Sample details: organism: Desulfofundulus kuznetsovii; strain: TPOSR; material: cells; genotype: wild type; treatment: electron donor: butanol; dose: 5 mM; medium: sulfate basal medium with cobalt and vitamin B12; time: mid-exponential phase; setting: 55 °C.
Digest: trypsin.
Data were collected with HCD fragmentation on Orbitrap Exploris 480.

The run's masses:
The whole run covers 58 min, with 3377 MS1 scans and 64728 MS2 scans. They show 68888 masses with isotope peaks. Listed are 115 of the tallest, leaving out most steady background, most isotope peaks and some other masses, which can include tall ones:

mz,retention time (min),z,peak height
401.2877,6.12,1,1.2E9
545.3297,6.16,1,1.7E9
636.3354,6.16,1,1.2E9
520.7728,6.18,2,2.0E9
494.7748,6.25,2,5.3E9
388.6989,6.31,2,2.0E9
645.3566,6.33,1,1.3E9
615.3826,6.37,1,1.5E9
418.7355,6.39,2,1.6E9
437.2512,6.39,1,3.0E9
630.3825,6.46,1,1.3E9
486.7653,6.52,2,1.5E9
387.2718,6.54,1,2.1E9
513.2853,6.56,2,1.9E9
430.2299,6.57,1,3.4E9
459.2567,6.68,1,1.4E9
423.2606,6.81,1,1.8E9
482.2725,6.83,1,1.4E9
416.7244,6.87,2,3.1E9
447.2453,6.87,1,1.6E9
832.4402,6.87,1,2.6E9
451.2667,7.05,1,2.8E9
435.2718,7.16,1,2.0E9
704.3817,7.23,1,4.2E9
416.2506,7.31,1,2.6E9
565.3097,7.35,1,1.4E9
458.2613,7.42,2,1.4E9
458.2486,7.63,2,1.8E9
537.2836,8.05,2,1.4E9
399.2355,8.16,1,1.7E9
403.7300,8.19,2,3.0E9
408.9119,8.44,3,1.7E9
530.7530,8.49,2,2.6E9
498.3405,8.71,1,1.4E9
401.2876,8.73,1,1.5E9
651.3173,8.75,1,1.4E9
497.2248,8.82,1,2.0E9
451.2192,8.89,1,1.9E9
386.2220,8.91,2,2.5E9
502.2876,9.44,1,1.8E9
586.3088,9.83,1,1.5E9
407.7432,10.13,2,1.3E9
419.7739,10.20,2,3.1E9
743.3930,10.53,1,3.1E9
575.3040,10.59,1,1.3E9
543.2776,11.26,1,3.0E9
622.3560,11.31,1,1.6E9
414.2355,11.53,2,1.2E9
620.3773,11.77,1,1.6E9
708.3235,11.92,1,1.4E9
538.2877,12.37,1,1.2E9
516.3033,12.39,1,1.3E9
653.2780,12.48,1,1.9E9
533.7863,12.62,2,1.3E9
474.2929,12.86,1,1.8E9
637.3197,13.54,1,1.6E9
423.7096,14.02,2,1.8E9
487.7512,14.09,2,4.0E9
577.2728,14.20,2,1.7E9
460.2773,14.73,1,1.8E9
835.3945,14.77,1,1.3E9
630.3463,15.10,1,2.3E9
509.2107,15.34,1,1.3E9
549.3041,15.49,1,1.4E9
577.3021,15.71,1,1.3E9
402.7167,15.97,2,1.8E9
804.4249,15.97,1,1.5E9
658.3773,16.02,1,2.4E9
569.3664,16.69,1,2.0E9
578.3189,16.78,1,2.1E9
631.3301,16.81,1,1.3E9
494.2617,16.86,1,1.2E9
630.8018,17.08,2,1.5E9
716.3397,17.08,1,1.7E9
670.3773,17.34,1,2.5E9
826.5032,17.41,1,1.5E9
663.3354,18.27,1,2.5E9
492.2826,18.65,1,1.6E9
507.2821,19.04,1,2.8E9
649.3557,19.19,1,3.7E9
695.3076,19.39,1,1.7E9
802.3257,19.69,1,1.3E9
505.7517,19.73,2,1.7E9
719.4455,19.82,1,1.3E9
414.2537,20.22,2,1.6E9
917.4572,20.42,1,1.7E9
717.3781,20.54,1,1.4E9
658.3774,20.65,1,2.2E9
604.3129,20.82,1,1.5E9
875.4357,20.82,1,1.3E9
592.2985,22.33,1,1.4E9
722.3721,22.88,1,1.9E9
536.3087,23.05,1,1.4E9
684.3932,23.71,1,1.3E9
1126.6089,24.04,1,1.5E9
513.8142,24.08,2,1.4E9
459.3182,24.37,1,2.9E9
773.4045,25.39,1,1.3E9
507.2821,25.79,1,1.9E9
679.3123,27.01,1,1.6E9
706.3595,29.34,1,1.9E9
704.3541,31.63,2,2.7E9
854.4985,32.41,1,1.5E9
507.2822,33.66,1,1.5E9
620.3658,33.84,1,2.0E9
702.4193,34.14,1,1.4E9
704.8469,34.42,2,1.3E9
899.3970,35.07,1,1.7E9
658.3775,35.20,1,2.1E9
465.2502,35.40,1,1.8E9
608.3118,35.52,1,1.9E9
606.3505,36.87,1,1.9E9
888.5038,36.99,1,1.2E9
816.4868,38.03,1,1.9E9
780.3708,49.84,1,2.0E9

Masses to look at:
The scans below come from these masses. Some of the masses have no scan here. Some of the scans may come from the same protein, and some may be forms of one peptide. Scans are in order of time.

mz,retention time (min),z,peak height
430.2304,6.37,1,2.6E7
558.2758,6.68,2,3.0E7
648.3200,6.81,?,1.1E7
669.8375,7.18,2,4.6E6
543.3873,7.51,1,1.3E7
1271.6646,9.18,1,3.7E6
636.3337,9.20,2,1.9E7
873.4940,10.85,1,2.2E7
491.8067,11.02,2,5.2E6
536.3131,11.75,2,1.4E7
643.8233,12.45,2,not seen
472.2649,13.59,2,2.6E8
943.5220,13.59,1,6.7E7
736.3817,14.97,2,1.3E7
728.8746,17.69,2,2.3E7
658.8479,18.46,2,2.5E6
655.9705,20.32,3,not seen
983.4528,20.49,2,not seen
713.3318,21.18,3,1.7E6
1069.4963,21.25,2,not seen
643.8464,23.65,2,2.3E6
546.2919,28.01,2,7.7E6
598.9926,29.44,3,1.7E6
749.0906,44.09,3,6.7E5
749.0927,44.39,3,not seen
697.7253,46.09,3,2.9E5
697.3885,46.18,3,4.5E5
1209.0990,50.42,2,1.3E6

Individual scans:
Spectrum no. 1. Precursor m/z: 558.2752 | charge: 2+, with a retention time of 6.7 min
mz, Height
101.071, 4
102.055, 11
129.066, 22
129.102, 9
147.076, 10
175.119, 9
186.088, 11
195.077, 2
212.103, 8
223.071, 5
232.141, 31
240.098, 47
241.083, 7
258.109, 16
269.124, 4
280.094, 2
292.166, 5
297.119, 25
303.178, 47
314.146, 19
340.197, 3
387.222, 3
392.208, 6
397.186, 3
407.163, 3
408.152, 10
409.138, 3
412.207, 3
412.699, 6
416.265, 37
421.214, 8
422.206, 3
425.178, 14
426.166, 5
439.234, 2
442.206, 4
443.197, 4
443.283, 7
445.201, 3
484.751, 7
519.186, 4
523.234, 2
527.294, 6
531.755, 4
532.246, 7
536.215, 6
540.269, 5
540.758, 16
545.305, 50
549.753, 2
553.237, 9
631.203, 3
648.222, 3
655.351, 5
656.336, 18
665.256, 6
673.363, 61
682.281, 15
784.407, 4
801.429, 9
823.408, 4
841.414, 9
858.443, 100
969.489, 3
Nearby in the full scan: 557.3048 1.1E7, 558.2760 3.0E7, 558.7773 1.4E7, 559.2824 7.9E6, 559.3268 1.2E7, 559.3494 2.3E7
Candidate sequences:
1. EQGQQELAGR (about even)
2. EQGQQEIAGR (about even)
Mass alone cannot separate the I and L versions.
From: Chromosome partition protein Smc (SAMN02745219_02459, A0A1M6IZG0, Desulfofundulus thermosubterraneus)
What each peak is (first sequence): 101.071 (imm. Q), 102.055 (a1+), 129.066 (internal AG), 175.119 (y1+), 186.088 (internal QG), 232.141 (y2+), 240.098 (b2-H2O+), 241.083 (b2-NH3+), 258.109 (b2+), 297.119 (b3-H2O+), 303.178 (y3+), 314.146 (internal QGQ), 392.208 (y7-H2O++), 416.265 (y4+), 421.214 (y8-NH3++), 425.178 (b4-H2O+), 426.166 (b4-NH3+), 442.206 (internal QGQQ), 484.751 (y9-H2O++), 527.294 (y5-H2O+), 545.305 (y5+), 553.237 (b5-H2O+), 655.351 (y6-H2O+), 656.336 (y6-NH3+), 673.363 (y6+), 682.281 (b6-H2O+), 801.429 (y7+), 841.414 (y8-NH3+), 858.443 (y8+)

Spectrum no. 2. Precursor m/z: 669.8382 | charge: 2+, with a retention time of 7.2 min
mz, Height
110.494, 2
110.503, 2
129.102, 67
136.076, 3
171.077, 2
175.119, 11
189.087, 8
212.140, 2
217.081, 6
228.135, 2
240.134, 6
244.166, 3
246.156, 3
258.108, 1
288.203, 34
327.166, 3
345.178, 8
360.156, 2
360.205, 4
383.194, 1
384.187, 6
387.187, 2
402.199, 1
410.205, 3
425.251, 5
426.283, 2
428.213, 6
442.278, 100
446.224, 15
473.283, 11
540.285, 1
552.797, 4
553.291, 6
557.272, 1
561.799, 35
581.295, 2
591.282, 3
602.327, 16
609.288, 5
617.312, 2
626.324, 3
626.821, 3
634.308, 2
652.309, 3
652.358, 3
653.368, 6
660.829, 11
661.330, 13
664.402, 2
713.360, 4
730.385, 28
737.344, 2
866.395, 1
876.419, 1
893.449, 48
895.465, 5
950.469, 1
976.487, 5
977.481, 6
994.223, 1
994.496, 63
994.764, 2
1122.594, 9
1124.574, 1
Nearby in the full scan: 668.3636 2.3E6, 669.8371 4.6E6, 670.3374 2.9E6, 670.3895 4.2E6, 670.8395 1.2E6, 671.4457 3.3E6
Candidate sequences:
1. SEKTYQEINAR (almost certain)
From: Uncharacterized conserved protein, DUF39 family (SAMN02745218_02224, A0A1M5BJZ7, Desulfofundulus australicus)
What each peak is: 136.076 (imm. Y), 175.119 (y1+), 189.087 (a2+), 217.081 (b2+), 228.135 (internal IN), 246.156 (y2+), 258.108 (internal QE), 327.166 (b3-H2O+), 345.178 (b3+), 428.213 (b4-H2O+), 446.224 (b4+), 473.283 (y4+), 552.797 (y9-H2O++), 553.291 (y9-NH3++), 561.799 (y9++), 581.295 (a5+), 591.282 (b5-H2O+), 602.327 (y5+), 609.288 (b5+), 617.312 (y10-H2O++), 626.324 (y10++), 626.821 (y10++ isotope), 660.829 (precursor-H2O++), 661.330 (precursor-NH3++), 713.360 (y6-NH3+), 730.385 (y6+), 737.344 (b6+), 866.395 (b7+), 876.419 (y7-NH3+), 893.449 (y7+), 976.487 (y8-H2O+), 994.496 (y8+), 1122.594 (y9+)

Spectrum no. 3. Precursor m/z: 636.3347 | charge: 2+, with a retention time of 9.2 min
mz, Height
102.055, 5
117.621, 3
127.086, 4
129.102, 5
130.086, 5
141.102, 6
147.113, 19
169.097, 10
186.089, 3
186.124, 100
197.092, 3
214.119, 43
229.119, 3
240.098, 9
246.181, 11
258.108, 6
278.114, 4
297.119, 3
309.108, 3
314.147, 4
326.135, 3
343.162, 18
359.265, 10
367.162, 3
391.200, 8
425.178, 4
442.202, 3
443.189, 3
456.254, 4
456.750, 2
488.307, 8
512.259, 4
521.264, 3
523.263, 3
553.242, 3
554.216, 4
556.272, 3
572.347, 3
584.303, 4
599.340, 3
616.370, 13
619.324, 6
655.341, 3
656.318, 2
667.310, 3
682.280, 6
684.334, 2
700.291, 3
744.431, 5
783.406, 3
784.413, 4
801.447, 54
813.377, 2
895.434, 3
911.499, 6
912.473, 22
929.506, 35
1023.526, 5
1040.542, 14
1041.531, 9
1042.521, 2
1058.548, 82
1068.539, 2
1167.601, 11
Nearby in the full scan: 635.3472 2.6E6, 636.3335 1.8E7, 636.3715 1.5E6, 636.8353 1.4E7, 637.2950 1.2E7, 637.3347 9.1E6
Candidate sequences:
1. NVEQGQQELVK (almost certain)
From: Chromosome partition protein Smc (SAMN02745219_02459, A0A1M6IZG0, Desulfofundulus thermosubterraneus)
What each peak is: 102.055 (imm. E), 129.102 (y1-H2O+), 130.086 (y1-NH3+), 147.113 (y1+), 186.089 (internal QG), 186.124 (a2+), 197.092 (b2-NH3+), 214.119 (b2+), 229.119 (internal VE), 240.098 (internal EQ-H2O), 246.181 (y2+), 258.108 (internal EQ), 314.147 (internal QGQ), 326.135 (b3-NH3+), 343.162 (b3+), 359.265 (y3+), 442.202 (internal QGQQ), 443.189 (internal EQGQ), 456.254 (y8-H2O++), 488.307 (y4+), 521.264 (y9-NH3++), 599.340 (y5-NH3+), 616.370 (y5+), 744.431 (y6+), 784.413 (y7-NH3+), 801.447 (y7+), 911.499 (y8-H2O+), 912.473 (y8-NH3+), 929.506 (y8+), 1040.542 (y9-H2O+), 1041.531 (y9-NH3+), 1058.548 (y9+)

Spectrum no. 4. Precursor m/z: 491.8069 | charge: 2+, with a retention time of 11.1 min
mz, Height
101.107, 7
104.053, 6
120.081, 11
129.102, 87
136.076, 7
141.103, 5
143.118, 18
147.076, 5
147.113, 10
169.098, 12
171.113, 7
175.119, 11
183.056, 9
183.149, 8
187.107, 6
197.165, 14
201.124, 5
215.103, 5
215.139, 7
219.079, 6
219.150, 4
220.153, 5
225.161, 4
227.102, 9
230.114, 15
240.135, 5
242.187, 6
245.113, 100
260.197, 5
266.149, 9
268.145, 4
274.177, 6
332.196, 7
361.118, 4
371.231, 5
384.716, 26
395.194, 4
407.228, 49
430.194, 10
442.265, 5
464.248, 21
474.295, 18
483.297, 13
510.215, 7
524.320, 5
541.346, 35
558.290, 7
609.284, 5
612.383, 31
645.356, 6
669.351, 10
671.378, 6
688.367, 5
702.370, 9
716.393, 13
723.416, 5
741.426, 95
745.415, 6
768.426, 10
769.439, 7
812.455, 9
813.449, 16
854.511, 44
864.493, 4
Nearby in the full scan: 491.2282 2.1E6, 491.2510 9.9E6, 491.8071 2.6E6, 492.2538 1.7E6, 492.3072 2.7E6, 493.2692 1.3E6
Candidate sequences:
1. KIEAPGLVR (almost certain)
From: Large ribosomal subunit protein bL32 (rpmF, A0A1M6EM62, Desulfofundulus thermosubterraneus)
What each peak is: 101.107 (a1+), 175.119 (y1+), 225.161 (b2-NH3+), 242.187 (b2+), 371.231 (b3+), 442.265 (b4+), 483.297 (precursor-NH3++), 524.320 (y5-NH3+), 541.346 (y5+), 612.383 (y6+), 723.416 (y7-H2O+), 741.426 (y7+), 854.511 (y8+)

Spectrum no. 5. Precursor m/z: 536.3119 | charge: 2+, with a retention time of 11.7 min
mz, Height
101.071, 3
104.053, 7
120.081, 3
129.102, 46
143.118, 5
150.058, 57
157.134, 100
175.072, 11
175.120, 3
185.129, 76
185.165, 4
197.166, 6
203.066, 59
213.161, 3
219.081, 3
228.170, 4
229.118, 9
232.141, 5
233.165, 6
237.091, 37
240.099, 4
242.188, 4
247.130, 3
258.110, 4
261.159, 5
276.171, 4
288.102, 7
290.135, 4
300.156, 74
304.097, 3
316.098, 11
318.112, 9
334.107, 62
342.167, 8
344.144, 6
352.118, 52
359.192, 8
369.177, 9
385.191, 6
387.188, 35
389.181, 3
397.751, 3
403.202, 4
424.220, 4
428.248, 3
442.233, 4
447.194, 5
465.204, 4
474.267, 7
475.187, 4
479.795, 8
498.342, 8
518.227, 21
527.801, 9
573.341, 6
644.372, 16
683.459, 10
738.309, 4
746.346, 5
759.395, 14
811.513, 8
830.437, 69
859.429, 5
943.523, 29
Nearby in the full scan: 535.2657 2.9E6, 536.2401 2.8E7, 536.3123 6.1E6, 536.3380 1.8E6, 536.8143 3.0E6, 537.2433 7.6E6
Candidate sequences:
1. KIADAVLEGR (almost certain)
From: Small ribosomal subunit protein uS2 (rpsB, A0A1M6B2R9, Desulfofundulus thermosubterraneus)
What each peak is: 175.120 (y1+), 232.141 (y2+), 242.188 (b2+), 428.248 (b4+), 474.267 (y4+), 527.801 (precursor-NH3++), 573.341 (y5+), 644.372 (y6+), 759.395 (y7+), 830.437 (y8+), 943.523 (y9+)

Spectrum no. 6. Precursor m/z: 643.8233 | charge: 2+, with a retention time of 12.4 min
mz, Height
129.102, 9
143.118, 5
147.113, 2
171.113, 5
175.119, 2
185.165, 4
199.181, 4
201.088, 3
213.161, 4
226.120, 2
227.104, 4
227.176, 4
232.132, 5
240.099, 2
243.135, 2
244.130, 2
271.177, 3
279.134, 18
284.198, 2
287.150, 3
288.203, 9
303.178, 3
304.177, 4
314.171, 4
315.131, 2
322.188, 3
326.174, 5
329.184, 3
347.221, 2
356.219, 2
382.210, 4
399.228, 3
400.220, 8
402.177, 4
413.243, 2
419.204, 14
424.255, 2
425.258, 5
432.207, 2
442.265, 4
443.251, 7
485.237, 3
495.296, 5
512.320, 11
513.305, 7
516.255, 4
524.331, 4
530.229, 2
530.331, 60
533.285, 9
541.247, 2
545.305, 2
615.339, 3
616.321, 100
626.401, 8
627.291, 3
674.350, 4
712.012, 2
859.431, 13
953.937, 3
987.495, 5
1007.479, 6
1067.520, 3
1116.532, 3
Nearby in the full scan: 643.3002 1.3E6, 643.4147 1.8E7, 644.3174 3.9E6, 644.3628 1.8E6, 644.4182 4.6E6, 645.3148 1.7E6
Candidate sequences:
1. GLEQGQEELAGR (highly likely)
From: Chromosome partition protein Smc (SAMN02745219_02459, A0A1M6IZG0, Desulfofundulus thermosubterraneus)
What each peak is: 143.118 (a2+), 171.113 (b2+), 175.119 (y1+), 303.178 (y3+), 485.237 (b5+), 545.305 (y5+), 674.350 (y6+), 859.431 (y8+), 987.495 (y9+), 1116.532 (y10+)

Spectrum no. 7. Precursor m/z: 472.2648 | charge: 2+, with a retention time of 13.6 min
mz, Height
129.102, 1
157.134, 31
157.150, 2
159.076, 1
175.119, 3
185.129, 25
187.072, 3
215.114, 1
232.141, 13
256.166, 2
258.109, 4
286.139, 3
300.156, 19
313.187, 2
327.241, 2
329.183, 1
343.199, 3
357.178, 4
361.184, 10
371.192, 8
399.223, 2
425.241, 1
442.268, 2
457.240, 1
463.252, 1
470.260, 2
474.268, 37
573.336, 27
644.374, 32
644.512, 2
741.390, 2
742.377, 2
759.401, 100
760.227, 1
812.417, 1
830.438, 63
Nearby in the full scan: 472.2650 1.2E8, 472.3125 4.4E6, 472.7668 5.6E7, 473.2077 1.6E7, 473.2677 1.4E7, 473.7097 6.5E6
Relative to scan 5, the neutral mass is about 128.09 Da lighter. The peaks in common include scan 5's y1+, y2+, y4+, y5+, y6+, y7+ and y8+. Moved by the same mass: scan 5's b4+ to 300.156 (b3+ here).
Candidate sequences:
1. IADAVLEGR (almost certain)
From: Small ribosomal subunit protein uS2 (rpsB, A0A1M6B2R9, Desulfofundulus thermosubterraneus)
What each peak is: 157.134 (a2+), 159.076 (internal AD-CO), 175.119 (y1+), 185.129 (b2+), 187.072 (internal AD), 215.114 (y2-NH3+), 232.141 (y2+), 258.109 (internal ADA), 286.139 (internal DAV), 300.156 (b3+), 343.199 (a4+), 357.178 (internal ADAV), 361.184 (y3+), 371.192 (b4+), 399.223 (internal DAVL), 442.268 (a5+), 457.240 (y4-NH3+), 470.260 (b5+), 474.268 (y4+), 573.336 (y5+), 644.374 (y6+), 741.390 (y7-H2O+), 742.377 (y7-NH3+), 759.401 (y7+), 830.438 (y8+)

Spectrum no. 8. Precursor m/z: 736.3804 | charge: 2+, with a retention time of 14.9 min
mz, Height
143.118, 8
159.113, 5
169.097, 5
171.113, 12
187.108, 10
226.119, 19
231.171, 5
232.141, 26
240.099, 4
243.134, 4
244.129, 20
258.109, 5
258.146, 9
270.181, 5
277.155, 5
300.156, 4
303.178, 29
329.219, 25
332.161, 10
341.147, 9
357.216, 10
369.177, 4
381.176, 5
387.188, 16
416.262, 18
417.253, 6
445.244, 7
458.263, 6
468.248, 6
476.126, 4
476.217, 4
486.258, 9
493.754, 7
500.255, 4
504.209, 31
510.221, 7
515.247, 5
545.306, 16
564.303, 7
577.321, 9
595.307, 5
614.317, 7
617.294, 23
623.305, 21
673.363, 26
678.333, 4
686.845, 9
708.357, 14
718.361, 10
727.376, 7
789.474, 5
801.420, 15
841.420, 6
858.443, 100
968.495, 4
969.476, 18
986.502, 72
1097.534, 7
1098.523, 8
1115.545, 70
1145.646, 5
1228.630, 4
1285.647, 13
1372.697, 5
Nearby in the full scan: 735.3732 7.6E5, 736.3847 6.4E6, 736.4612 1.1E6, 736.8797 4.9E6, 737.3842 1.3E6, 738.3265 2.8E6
Candidate sequences:
1. VSGLEQGQQELAGR (almost certain)
From: a variant or close relative of Chromosome partition protein Smc (SAMN02745219_02459, A0A1M6IZG0, Desulfofundulus thermosubterraneus)
What each peak is: 143.118 (internal GL-CO), 159.113 (a2+), 169.097 (b2-H2O+), 171.113 (internal GL), 187.108 (b2+), 226.119 (b3-H2O+), 232.141 (y2+), 240.099 (internal EQ-H2O), 243.134 (internal LE), 244.129 (b3+), 258.109 (internal EQ), 258.146 (internal SGL), 300.156 (internal GLE), 303.178 (y3+), 329.219 (a4+), 357.216 (b4+), 387.188 (internal SGLE), 416.262 (y4+), 458.263 (a5+), 468.248 (b5-H2O+), 486.258 (b5+), 493.754 (y9++), 545.306 (y5+), 614.317 (b6+), 673.363 (y6+), 678.333 (y13-NH3++), 686.845 (y13++), 727.376 (precursor-H2O++), 801.420 (y7+), 841.420 (y8-NH3+), 858.443 (y8+), 968.495 (y9-H2O+), 969.476 (y9-NH3+), 986.502 (y9+), 1097.534 (y10-H2O+), 1098.523 (y10-NH3+), 1115.545 (y10+), 1228.630 (y11+), 1285.647 (y12+)

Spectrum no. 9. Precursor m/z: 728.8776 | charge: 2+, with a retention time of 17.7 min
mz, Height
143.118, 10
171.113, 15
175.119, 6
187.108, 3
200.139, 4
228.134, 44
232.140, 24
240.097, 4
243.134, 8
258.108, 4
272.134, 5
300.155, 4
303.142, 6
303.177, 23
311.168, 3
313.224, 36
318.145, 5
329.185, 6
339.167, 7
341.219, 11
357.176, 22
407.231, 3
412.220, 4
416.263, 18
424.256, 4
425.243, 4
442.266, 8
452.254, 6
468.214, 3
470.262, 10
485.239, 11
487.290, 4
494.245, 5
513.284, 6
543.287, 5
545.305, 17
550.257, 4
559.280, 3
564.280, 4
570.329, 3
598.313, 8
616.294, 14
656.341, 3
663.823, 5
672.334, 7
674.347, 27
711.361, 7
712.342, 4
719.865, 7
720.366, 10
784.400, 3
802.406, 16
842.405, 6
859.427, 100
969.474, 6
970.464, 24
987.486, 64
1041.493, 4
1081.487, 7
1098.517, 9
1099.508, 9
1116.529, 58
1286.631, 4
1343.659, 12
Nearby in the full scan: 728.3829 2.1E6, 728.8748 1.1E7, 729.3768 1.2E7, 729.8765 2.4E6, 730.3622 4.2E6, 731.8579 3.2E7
Relative to scan 6, the neutral mass is about 170.11 Da heavier. Recurring here: that scan's y1+, y3+, y5+, y6+, y8+, y9+ and y10+. Shifted by that mass: scan 6's b2+ to 341.219 (b4+ here).
Candidate sequences:
1. IGGLEQGQEELAGR (almost certain)
From: Chromosome partition protein Smc (SAMN02745219_02459, A0A1M6IZG0, Desulfofundulus thermosubterraneus)
What each peak is: 143.118 (a2+), 171.113 (b2+), 175.119 (y1+), 200.139 (a3+), 228.134 (b3+), 232.140 (y2+), 240.097 (internal EQ-H2O), 243.134 (internal LE), 258.108 (internal EQ), 300.155 (internal GLE), 303.177 (y3+), 313.224 (a4+), 341.219 (b4+), 357.176 (internal GGLE), 416.263 (y4+), 442.266 (a5+), 452.254 (b5-H2O+), 470.262 (b5+), 485.239 (y9-H2O++), 494.245 (y9++), 545.305 (y5+), 550.257 (y10-NH3++), 656.341 (y6-H2O+), 663.823 (y13-NH3++), 672.334 (y13++), 674.347 (y6+), 719.865 (precursor-H2O++), 720.366 (precursor-NH3++), 784.400 (y7-H2O+), 802.406 (y7+), 842.405 (y8-NH3+), 859.427 (y8+), 969.474 (y9-H2O+), 970.464 (y9-NH3+), 987.486 (y9+), 1041.493 (b10+), 1098.517 (y10-H2O+), 1099.508 (y10-NH3+), 1116.529 (y10+), 1286.631 (y12+), 1343.659 (y13+)

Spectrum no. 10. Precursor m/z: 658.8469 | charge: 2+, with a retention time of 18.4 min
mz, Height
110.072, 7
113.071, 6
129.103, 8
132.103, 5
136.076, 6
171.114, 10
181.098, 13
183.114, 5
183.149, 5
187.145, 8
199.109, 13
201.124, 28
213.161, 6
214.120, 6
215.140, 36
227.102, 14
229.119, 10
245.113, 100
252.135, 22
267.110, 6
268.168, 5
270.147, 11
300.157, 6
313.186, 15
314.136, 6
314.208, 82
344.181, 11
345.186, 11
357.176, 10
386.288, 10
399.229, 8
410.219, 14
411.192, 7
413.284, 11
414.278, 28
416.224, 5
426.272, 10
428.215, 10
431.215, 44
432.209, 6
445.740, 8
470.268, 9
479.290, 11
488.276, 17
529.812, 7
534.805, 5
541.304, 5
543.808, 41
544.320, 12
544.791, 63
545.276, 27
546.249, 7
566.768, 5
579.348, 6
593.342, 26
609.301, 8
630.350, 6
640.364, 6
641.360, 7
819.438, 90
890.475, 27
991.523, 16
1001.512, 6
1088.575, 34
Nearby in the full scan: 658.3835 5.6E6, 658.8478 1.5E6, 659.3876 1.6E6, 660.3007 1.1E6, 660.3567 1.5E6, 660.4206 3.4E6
Candidate sequences:
1. EVPTAPLSSYPR (highly likely)
From: Uncharacterized conserved protein, DUF39 family (SAMN02745218_02224, A0A1M5BJZ7, Desulfofundulus australicus)
What each peak is: 136.076 (imm. Y), 201.124 (a2+), 229.119 (b2+), 252.135 (internal PTA-H2O), 270.147 (internal PTA), 410.219 (y7++), 445.740 (y8++), 544.791 (y10++), 609.301 (y5+), 819.438 (y7+), 890.475 (y8+), 991.523 (y9+), 1088.575 (y10+)

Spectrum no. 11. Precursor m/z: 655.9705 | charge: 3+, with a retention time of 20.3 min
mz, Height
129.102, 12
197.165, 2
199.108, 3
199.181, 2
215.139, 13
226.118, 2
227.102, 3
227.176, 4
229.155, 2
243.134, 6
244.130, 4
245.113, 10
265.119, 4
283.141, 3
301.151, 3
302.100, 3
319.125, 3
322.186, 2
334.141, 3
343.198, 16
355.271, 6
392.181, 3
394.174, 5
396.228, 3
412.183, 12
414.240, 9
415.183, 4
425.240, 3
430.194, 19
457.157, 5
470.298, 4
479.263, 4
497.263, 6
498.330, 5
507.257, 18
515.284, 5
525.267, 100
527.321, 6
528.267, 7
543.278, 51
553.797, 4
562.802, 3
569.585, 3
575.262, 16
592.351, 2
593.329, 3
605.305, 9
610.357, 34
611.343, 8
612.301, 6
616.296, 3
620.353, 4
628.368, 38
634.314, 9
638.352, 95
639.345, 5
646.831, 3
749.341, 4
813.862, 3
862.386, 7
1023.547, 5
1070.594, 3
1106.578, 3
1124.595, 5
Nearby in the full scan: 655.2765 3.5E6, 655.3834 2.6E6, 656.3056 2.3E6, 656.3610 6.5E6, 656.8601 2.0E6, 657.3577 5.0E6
Candidate sequences:
1. ELPEDDPLNSNHPGEFR (more likely than not)
From: Uncharacterized conserved protein, DUF39 family (SAMN02745218_02224, A0A1M5BJZ7, Desulfofundulus australicus), if the peptide is right
What each peak is: 215.139 (a2+), 226.118 (y3++), 243.134 (b2+), 322.186 (y2+), 575.262 (y15+++), 605.305 (y5+), 634.314 (y11++), 749.341 (y13++), 813.862 (y14++), 862.386 (y15++)

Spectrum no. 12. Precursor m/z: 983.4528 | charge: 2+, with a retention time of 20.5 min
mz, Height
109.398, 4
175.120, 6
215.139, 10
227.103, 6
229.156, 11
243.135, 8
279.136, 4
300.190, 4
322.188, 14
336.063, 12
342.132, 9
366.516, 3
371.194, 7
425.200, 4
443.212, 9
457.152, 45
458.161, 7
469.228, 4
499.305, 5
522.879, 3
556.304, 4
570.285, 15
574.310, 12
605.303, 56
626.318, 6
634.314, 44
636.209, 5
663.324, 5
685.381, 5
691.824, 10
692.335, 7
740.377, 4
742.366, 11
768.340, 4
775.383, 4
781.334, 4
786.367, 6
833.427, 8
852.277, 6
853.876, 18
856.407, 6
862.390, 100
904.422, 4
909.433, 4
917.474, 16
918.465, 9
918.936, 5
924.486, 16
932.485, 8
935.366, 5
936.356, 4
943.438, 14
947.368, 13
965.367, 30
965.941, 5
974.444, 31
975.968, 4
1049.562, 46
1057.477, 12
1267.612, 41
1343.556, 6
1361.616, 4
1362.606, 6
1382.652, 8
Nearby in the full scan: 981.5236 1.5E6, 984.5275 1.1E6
Candidate sequences:
1. ELPEDDPLNSNHPGEFR (almost certain)
From: Uncharacterized conserved protein, DUF39 family (SAMN02745218_02224, A0A1M5BJZ7, Desulfofundulus australicus)
What each peak is: 175.120 (y1+), 215.139 (a2+), 227.103 (internal PE), 243.135 (b2+), 322.188 (y2+), 342.132 (internal PED), 469.228 (b4+), 605.303 (y5+), 634.314 (y11++), 663.324 (internal PLNSNH), 691.824 (y12++), 742.366 (y6+), 853.876 (y15-NH3++), 856.407 (y7+), 862.390 (y15++), 909.433 (b8+), 918.936 (y16++), 943.438 (y8+), 974.444 (precursor-H2O++), 1057.477 (y9+), 1267.612 (y11+), 1361.616 (b12+), 1382.652 (y12+)

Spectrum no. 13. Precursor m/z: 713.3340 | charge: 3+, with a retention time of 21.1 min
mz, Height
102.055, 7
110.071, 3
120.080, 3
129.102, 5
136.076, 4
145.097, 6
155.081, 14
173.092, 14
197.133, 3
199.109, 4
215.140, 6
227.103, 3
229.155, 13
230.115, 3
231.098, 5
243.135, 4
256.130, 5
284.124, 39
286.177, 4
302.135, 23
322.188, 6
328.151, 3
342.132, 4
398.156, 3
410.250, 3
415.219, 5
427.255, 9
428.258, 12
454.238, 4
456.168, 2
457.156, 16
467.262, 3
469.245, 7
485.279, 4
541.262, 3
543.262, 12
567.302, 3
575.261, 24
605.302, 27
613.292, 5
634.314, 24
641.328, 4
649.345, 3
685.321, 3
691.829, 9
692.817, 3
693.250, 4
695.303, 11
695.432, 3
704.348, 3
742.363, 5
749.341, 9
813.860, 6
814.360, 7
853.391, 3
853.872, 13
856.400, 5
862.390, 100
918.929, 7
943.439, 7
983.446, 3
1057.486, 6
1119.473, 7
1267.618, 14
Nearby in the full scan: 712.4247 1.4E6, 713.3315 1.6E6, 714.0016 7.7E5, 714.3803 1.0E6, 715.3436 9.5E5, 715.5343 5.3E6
Against scan 12, the neutral mass is about 172.09 Da heavier. The peaks in common include that scan's y7+, y8+, y9+, y11+, y11++, y12++, y15++ and y16++. Moved by the same mass: scan 12's b2+ to 415.219 (b4+ here).
Candidate sequences:
1. ATELPEDDPLNSNHPGEFR (almost certain)
From: Uncharacterized conserved protein, DUF39 family (SAMN02745218_02224, A0A1M5BJZ7, Desulfofundulus australicus)
What each peak is: 102.055 (imm. E), 110.071 (imm. H), 120.080 (imm. F), 145.097 (a2+), 155.081 (b2-H2O+), 173.092 (b2+), 199.109 (internal PE-CO), 215.140 (internal EL-CO), 227.103 (internal PE), 231.098 (internal TE), 243.135 (internal EL), 284.124 (b3-H2O+), 302.135 (b3+), 322.188 (y2+), 342.132 (internal PED), 415.219 (b4+), 457.156 (internal PEDD), 605.302 (y5+), 634.314 (y11++), 691.829 (y12++), 742.363 (y6+), 749.341 (y13++), 813.860 (y14++), 814.360 (y14++ isotope), 853.391 (y15-H2O++), 853.872 (y15-NH3++), 856.400 (y7+), 862.390 (y15++), 918.929 (y16++), 943.439 (y8+), 983.446 (y17++), 1057.486 (y9+), 1267.618 (y11+)

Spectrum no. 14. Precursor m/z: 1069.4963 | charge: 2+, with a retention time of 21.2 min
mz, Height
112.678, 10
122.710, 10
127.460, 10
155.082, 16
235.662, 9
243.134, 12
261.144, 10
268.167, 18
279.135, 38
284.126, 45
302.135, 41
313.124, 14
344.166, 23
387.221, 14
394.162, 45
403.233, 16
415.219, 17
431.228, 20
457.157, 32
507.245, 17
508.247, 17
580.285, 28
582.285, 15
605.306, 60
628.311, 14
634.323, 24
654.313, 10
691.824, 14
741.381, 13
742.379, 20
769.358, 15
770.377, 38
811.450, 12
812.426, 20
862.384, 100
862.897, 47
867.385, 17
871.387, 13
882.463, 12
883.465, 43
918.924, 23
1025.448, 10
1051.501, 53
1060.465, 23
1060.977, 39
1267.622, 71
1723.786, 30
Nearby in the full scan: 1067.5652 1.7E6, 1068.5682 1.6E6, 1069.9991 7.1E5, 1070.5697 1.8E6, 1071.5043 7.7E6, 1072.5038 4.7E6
The same neutral mass as scan 13, in a different charge state and at about the same time. Shared peaks include that scan's b3+, b4+, y5+, y11+, y11++, y12++, y15++ and y16++.
Candidate sequences:
1. ATELPEDDPLNSNHPGEFR (highly likely)
From: Uncharacterized conserved protein, DUF39 family (SAMN02745218_02224, A0A1M5BJZ7, Desulfofundulus australicus)
What each peak is: 155.082 (b2-H2O+), 243.134 (internal EL), 284.126 (b3-H2O+), 302.135 (b3+), 387.221 (a4+), 415.219 (b4+), 457.157 (internal PEDD), 508.247 (y4+), 605.306 (y5+), 634.323 (y11++), 691.824 (y12++), 862.384 (y15++), 918.924 (y16++), 1025.448 (y18-NH3++), 1060.977 (precursor-NH3++), 1267.622 (y11+), 1723.786 (y15+)

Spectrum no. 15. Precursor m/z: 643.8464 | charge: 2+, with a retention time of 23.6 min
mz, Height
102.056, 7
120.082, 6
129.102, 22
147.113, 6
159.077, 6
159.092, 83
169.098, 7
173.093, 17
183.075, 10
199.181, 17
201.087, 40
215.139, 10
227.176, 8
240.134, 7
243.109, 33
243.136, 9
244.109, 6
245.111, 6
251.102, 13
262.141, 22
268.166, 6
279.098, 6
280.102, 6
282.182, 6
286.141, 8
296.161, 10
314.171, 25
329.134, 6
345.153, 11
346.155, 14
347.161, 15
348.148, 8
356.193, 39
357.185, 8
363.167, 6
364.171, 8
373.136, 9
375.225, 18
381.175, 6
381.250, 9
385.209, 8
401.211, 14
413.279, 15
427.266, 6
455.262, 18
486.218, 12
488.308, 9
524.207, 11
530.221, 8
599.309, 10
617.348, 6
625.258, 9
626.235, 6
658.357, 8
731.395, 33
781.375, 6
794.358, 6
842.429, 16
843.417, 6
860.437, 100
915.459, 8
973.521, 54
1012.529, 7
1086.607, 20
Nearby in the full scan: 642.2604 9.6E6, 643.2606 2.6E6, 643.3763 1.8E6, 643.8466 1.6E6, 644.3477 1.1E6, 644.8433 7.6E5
Candidate sequences:
1. EALIENEIIDK (almost certain)
From: a variant or close relative of Chromosome partition protein Smc (SAMN02745219_02459, A0A1M6IZG0, Desulfofundulus thermosubterraneus)
What each peak is: 102.056 (a1+), 129.102 (y1-H2O+), 147.113 (y1+), 173.093 (a2+), 183.075 (b2-H2O+), 199.181 (internal LI-CO), 201.087 (b2+), 215.139 (internal IE-CO), 227.176 (internal LI), 243.136 (internal IE), 245.111 (y2-NH3+), 262.141 (y2+), 296.161 (b3-H2O+), 314.171 (b3+), 373.136 (internal ENE), 375.225 (y3+), 486.218 (internal IENE), 488.308 (y4+), 617.348 (y5+), 731.395 (y6+), 781.375 (b7-H2O+), 842.429 (y7-H2O+), 843.417 (y7-NH3+), 860.437 (y7+), 973.521 (y8+), 1086.607 (y9+)

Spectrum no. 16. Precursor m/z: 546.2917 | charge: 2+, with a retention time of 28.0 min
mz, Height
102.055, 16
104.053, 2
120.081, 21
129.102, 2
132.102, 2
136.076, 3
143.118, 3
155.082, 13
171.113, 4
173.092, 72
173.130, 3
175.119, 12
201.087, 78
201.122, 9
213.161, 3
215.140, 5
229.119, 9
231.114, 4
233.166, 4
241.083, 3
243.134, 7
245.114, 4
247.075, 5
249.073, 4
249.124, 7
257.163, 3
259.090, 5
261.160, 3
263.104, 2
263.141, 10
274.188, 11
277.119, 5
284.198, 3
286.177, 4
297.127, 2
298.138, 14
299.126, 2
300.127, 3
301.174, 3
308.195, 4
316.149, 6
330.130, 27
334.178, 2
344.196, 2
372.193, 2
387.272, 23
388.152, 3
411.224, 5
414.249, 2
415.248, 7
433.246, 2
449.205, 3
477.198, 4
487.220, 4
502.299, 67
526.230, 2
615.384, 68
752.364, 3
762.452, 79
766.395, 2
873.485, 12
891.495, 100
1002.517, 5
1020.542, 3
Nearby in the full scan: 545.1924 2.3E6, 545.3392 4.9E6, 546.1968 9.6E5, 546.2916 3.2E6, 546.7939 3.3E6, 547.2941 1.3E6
Candidate sequences:
1. AEEFIDIVR (almost certain)
From: Uncharacterized conserved protein, DUF39 family (SAMN02745218_02224, A0A1M5BJZ7, Desulfofundulus australicus)
What each peak is: 102.055 (imm. E), 120.081 (imm. F), 173.092 (a2+), 175.119 (y1+), 201.087 (b2+), 201.122 (internal ID-CO), 213.161 (internal IV), 229.119 (internal ID), 233.166 (internal FI-CO), 249.124 (internal EF-CO), 257.163 (y2-NH3+), 261.160 (internal FI), 274.188 (y2+), 277.119 (internal EF), 308.195 (y5++), 330.130 (b3+), 387.272 (y3+), 449.205 (a4+), 477.198 (b4+), 502.299 (y4+), 615.384 (y5+), 762.452 (y6+), 873.485 (y7-H2O+), 891.495 (y7+), 1020.542 (y8+)

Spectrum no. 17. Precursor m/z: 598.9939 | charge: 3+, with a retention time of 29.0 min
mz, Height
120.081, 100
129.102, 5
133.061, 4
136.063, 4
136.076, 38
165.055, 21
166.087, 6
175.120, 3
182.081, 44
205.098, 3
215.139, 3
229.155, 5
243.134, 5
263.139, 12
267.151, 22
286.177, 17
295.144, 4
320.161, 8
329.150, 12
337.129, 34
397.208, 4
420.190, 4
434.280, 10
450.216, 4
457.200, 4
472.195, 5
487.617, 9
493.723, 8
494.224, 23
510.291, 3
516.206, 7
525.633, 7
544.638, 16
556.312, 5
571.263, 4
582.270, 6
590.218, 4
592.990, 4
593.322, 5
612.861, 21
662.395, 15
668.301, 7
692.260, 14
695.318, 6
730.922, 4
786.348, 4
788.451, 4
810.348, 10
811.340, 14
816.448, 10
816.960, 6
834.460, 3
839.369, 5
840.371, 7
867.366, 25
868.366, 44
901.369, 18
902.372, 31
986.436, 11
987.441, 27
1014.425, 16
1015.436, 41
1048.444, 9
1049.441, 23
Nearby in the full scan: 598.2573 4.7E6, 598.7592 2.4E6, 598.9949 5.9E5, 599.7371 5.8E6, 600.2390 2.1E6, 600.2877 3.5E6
Candidate sequences:
1. YGGGHVIEDLVAGRPVR (highly likely)
From: Uncharacterized conserved protein, DUF39 family (SAMN02745218_02224, A0A1M5BJZ7, Desulfofundulus australicus)
What each peak is: 136.076 (imm. Y), 175.120 (y1+), 434.280 (y8++), 472.195 (b5+), 525.633 (y15+++), 544.638 (y16+++), 556.312 (y10++), 571.263 (b6+), 592.990 (precursor-H2O+++), 593.322 (precursor-NH3+++), 612.861 (y11++), 662.395 (y12++), 730.922 (y13++), 816.448 (y16++)

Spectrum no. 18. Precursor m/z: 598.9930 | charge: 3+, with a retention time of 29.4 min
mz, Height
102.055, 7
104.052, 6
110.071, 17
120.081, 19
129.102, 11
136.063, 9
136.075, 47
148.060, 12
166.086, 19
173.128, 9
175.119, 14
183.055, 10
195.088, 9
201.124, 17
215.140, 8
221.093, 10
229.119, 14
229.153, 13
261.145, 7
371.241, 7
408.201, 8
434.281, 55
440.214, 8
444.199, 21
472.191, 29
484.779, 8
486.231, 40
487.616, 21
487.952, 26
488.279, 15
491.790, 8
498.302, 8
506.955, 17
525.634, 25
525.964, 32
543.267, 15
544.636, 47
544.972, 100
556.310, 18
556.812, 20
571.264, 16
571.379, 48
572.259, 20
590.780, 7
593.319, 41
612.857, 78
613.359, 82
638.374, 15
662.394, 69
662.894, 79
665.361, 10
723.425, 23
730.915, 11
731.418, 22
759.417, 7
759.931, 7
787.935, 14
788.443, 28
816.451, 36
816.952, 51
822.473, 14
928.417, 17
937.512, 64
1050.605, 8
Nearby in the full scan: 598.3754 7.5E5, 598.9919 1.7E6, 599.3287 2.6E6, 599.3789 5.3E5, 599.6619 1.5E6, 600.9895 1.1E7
Same precursor as scan 17 and at about the same time. The peaks in common include that scan's y1+, y8++, y10++, y11++, y12++, y13++, y16++ and y16+++.
Candidate sequences:
1. YGGGHVIEDLVAGRPVR (almost certain)
From: Uncharacterized conserved protein, DUF39 family (SAMN02745218_02224, A0A1M5BJZ7, Desulfofundulus australicus)
What each peak is: 102.055 (imm. E), 110.071 (imm. H), 136.075 (imm. Y), 175.119 (y1+), 221.093 (b2+), 371.241 (y3+), 434.281 (y8++), 444.199 (a5+), 472.191 (b5+), 491.790 (y9++), 543.267 (a6+), 544.636 (y16+++), 556.310 (y10++), 556.812 (y10++ isotope), 571.264 (b6+), 593.319 (precursor-NH3+++), 612.857 (y11++), 613.359 (y11++ isotope), 638.374 (y6-NH3+), 662.394 (y12++), 662.894 (y12++ isotope), 730.915 (y13++), 759.417 (y14++), 787.935 (y15++), 816.451 (y16++), 816.952 (y16++ isotope), 928.417 (b9+)

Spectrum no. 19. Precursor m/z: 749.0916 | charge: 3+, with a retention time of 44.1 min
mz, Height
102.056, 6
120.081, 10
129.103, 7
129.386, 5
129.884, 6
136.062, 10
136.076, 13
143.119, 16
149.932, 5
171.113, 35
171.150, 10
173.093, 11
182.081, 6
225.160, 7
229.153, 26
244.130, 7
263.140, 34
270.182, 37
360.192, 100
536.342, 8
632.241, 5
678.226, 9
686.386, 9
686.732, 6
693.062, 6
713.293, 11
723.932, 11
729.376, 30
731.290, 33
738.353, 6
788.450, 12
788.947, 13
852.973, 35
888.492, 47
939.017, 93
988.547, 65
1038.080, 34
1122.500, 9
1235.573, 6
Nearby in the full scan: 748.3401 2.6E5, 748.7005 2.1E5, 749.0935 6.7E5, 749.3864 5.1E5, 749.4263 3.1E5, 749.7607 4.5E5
Candidate sequences:
1. AVVVTAEEFIDIVREKGLTR (highly likely)
From: Uncharacterized conserved protein, DUF39 family (SAMN02745218_02224, A0A1M5BJZ7, Desulfofundulus australicus)
What each peak is: 102.056 (imm. E), 120.081 (imm. F), 143.119 (a2+), 171.113 (b2+), 173.093 (internal TA), 270.182 (b3+), 536.342 (y9++), 686.386 (y6-NH3+), 723.932 (y12++), 788.450 (y13++), 788.947 (y13++ isotope), 852.973 (y14++), 888.492 (y15++), 939.017 (y16++), 988.547 (y17++), 1038.080 (y18++)

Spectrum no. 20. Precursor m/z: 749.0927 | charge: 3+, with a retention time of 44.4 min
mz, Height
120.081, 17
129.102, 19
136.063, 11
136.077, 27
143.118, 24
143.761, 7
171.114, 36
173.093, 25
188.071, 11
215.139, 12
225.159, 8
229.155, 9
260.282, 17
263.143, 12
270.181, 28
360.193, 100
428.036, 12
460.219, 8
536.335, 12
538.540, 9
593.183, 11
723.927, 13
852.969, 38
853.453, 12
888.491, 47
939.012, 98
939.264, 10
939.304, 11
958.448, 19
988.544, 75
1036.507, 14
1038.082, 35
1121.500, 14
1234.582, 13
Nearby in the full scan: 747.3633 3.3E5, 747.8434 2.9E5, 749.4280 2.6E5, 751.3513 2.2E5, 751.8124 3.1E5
The same precursor as scan 19 and at about the same time. Shared peaks include scan 19's b3+, y9++, y12++, y14++, y15++, y16++, y17++ and y18++.
Candidate sequences:
1. AVVVTAEEFIDIVREKGLTR (highly likely)
From: Uncharacterized conserved protein, DUF39 family (SAMN02745218_02224, A0A1M5BJZ7, Desulfofundulus australicus)
What each peak is: 120.081 (imm. F), 143.118 (a2+), 171.114 (b2+), 173.093 (internal TA), 215.139 (internal LT), 270.181 (b3+), 536.335 (y9++), 723.927 (y12++), 852.969 (y14++), 888.491 (y15++), 939.012 (y16++), 988.544 (y17++), 1038.082 (y18++)

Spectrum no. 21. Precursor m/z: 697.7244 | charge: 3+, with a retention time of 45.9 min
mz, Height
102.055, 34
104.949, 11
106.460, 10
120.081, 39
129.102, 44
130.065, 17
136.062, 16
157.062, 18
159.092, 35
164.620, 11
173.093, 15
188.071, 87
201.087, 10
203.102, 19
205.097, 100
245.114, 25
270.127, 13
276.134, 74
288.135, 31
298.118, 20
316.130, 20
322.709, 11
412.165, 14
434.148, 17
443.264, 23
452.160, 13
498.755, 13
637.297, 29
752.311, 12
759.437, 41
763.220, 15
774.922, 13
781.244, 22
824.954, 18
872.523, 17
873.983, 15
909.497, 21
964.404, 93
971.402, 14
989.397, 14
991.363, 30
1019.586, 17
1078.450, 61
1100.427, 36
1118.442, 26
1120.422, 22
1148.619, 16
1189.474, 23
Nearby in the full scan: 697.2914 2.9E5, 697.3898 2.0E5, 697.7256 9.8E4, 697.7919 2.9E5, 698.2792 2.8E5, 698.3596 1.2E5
Candidate sequences:
1. SGKAVVVTAEEFIDIVREK selected as M+1 (almost certain)
From: Uncharacterized conserved protein, DUF39 family (SAMN02745218_02224, A0A1M5BJZ7, Desulfofundulus australicus)
What each peak is: 102.055 (imm. E), 120.081 (imm. F), 129.102 (y1-H2O+), 322.709 (y5++), 443.264 (b5+), 759.437 (y6+), 774.922 (y13++), 872.523 (y7+), 873.983 (y15++), 909.497 (y16++), 1019.586 (y8+), 1148.619 (y9+)

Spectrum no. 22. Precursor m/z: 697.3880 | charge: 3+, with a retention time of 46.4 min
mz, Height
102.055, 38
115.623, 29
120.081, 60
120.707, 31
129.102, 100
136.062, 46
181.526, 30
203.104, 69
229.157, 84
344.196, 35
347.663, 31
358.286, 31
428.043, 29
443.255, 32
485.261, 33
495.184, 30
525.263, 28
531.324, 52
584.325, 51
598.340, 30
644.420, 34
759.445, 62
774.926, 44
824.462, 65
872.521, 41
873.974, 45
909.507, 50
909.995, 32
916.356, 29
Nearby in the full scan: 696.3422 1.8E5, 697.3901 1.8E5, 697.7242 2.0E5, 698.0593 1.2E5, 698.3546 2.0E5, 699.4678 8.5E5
Candidate sequences:
1. SGKAVVVTAEEFIDIVREK (highly likely)
From: Uncharacterized conserved protein, DUF39 family (SAMN02745218_02224, A0A1M5BJZ7, Desulfofundulus australicus)
What each peak is: 102.055 (imm. E), 120.081 (imm. F), 129.102 (y1-H2O+), 344.196 (b4+), 443.255 (b5+), 531.324 (y4+), 644.420 (y5+), 759.445 (y6+), 774.926 (y13++), 824.462 (y14++), 872.521 (y7+), 873.974 (y15++), 909.507 (y16++)

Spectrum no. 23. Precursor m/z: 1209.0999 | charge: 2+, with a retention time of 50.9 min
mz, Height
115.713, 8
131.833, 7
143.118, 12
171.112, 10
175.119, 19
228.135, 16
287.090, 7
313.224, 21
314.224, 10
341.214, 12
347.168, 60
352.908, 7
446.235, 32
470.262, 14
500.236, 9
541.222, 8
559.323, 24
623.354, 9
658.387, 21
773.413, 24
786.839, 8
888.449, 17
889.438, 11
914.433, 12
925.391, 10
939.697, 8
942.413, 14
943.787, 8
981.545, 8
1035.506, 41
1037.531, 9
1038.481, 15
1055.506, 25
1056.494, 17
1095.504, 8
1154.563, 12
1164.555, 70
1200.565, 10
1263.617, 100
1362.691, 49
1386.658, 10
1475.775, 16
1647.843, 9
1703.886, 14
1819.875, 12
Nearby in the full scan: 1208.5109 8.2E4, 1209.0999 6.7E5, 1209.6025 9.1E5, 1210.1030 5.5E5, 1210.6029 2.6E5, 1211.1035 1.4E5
Relative to scan 9, the neutral mass is about 960.44 Da heavier. The peaks in common include scan 9's b2+, b3+, b4+, b5+ and y1+. Moved by the same mass: that scan's y3+ to 1263.617 (y10+ here), y8+ to 1819.875 (y15+ here).
Candidate sequences:
1. IGGLEQGQEELAGRMERMEQR (more likely than not)
From: Chromosome partition protein Smc (SAMN02745219_02459, A0A1M6IZG0, Desulfofundulus thermosubterraneus), if the peptide is right
What each peak is: 143.118 (a2+), 171.112 (b2+), 175.119 (y1+), 228.135 (b3+), 313.224 (a4+), 341.214 (b4+), 470.262 (b5+), 500.236 (internal QEEL), 1095.504 (y18++), 1154.563 (b11+), 1200.565 (precursor-NH3++), 1263.617 (y10+), 1819.875 (y15+)

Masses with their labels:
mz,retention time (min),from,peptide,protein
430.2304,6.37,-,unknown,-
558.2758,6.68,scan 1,EQGQQELAGR (I or L uncertain),Chromosome partition protein Smc (A0A1M6IZG0)
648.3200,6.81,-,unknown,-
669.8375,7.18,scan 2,SEKTYQEINAR,"Uncharacterized conserved protein, DUF39 family (A0A1M5BJZ7)"
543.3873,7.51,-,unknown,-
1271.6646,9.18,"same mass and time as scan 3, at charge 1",NVEQGQQELVK,Chromosome partition protein Smc (A0A1M6IZG0)
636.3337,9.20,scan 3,NVEQGQQELVK,Chromosome partition protein Smc (A0A1M6IZG0)
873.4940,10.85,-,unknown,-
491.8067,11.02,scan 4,KIEAPGLVR,rpmF
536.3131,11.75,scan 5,KIADAVLEGR,rpsB
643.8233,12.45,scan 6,GLEQGQEELAGR,Chromosome partition protein Smc (A0A1M6IZG0)
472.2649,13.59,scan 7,IADAVLEGR,rpsB
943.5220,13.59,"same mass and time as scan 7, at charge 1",IADAVLEGR,rpsB
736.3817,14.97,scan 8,VSGLEQGQQELAGR,a variant or close relative of Chromosome partition protein Smc (A0A1M6IZG0)
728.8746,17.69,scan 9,IGGLEQGQEELAGR,Chromosome partition protein Smc (A0A1M6IZG0)
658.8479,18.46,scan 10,EVPTAPLSSYPR,"Uncharacterized conserved protein, DUF39 family (A0A1M5BJZ7)"
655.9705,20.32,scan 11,ELPEDDPLNSNHPGEFR (uncertain),"Uncharacterized conserved protein, DUF39 family (A0A1M5BJZ7), if the peptide is right"
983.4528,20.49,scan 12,ELPEDDPLNSNHPGEFR,"Uncharacterized conserved protein, DUF39 family (A0A1M5BJZ7)"
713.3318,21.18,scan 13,ATELPEDDPLNSNHPGEFR,"Uncharacterized conserved protein, DUF39 family (A0A1M5BJZ7)"
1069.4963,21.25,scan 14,ATELPEDDPLNSNHPGEFR,"Uncharacterized conserved protein, DUF39 family (A0A1M5BJZ7)"
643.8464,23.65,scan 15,EALIENEIIDK,a variant or close relative of Chromosome partition protein Smc (A0A1M6IZG0)
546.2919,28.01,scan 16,AEEFIDIVR,"Uncharacterized conserved protein, DUF39 family (A0A1M5BJZ7)"
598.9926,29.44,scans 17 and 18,YGGGHVIEDLVAGRPVR,"Uncharacterized conserved protein, DUF39 family (A0A1M5BJZ7)"
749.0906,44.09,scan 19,AVVVTAEEFIDIVREKGLTR,"Uncharacterized conserved protein, DUF39 family (A0A1M5BJZ7)"
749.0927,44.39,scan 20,AVVVTAEEFIDIVREKGLTR,"Uncharacterized conserved protein, DUF39 family (A0A1M5BJZ7)"
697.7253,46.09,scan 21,SGKAVVVTAEEFIDIVREK selected as M+1,"Uncharacterized conserved protein, DUF39 family (A0A1M5BJZ7)"
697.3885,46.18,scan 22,SGKAVVVTAEEFIDIVREK,"Uncharacterized conserved protein, DUF39 family (A0A1M5BJZ7)"
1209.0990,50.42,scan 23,IGGLEQGQEELAGRMERMEQR (uncertain),"Chromosome partition protein Smc (A0A1M6IZG0), if the peptide is right"

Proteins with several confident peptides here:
- Scans 1, 3, 6, 8, 9 and 15: 6 peptides of Chromosome partition protein Smc (SAMN02745219_02459, A0A1M6IZG0, Desulfofundulus thermosubterraneus) or of its close relatives. Scan 23 may belong here too.
- Scans 2, 10, 12, 13, 14, 16, 17, 18, 19, 20, 21 and 22: 8 peptides of Uncharacterized conserved protein, DUF39 family (SAMN02745218_02224, A0A1M5BJZ7, Desulfofundulus australicus). These scans cover residues 2-12, 15-37, 94-129 and 347-358 of its 398 residues. Scan 11 may belong here too.
- Scans 5 and 7: 2 peptides of Small ribosomal subunit protein uS2 (rpsB, A0A1M6B2R9, Desulfofundulus thermosubterraneus). These scans cover residues 216-225 of its 235 residues.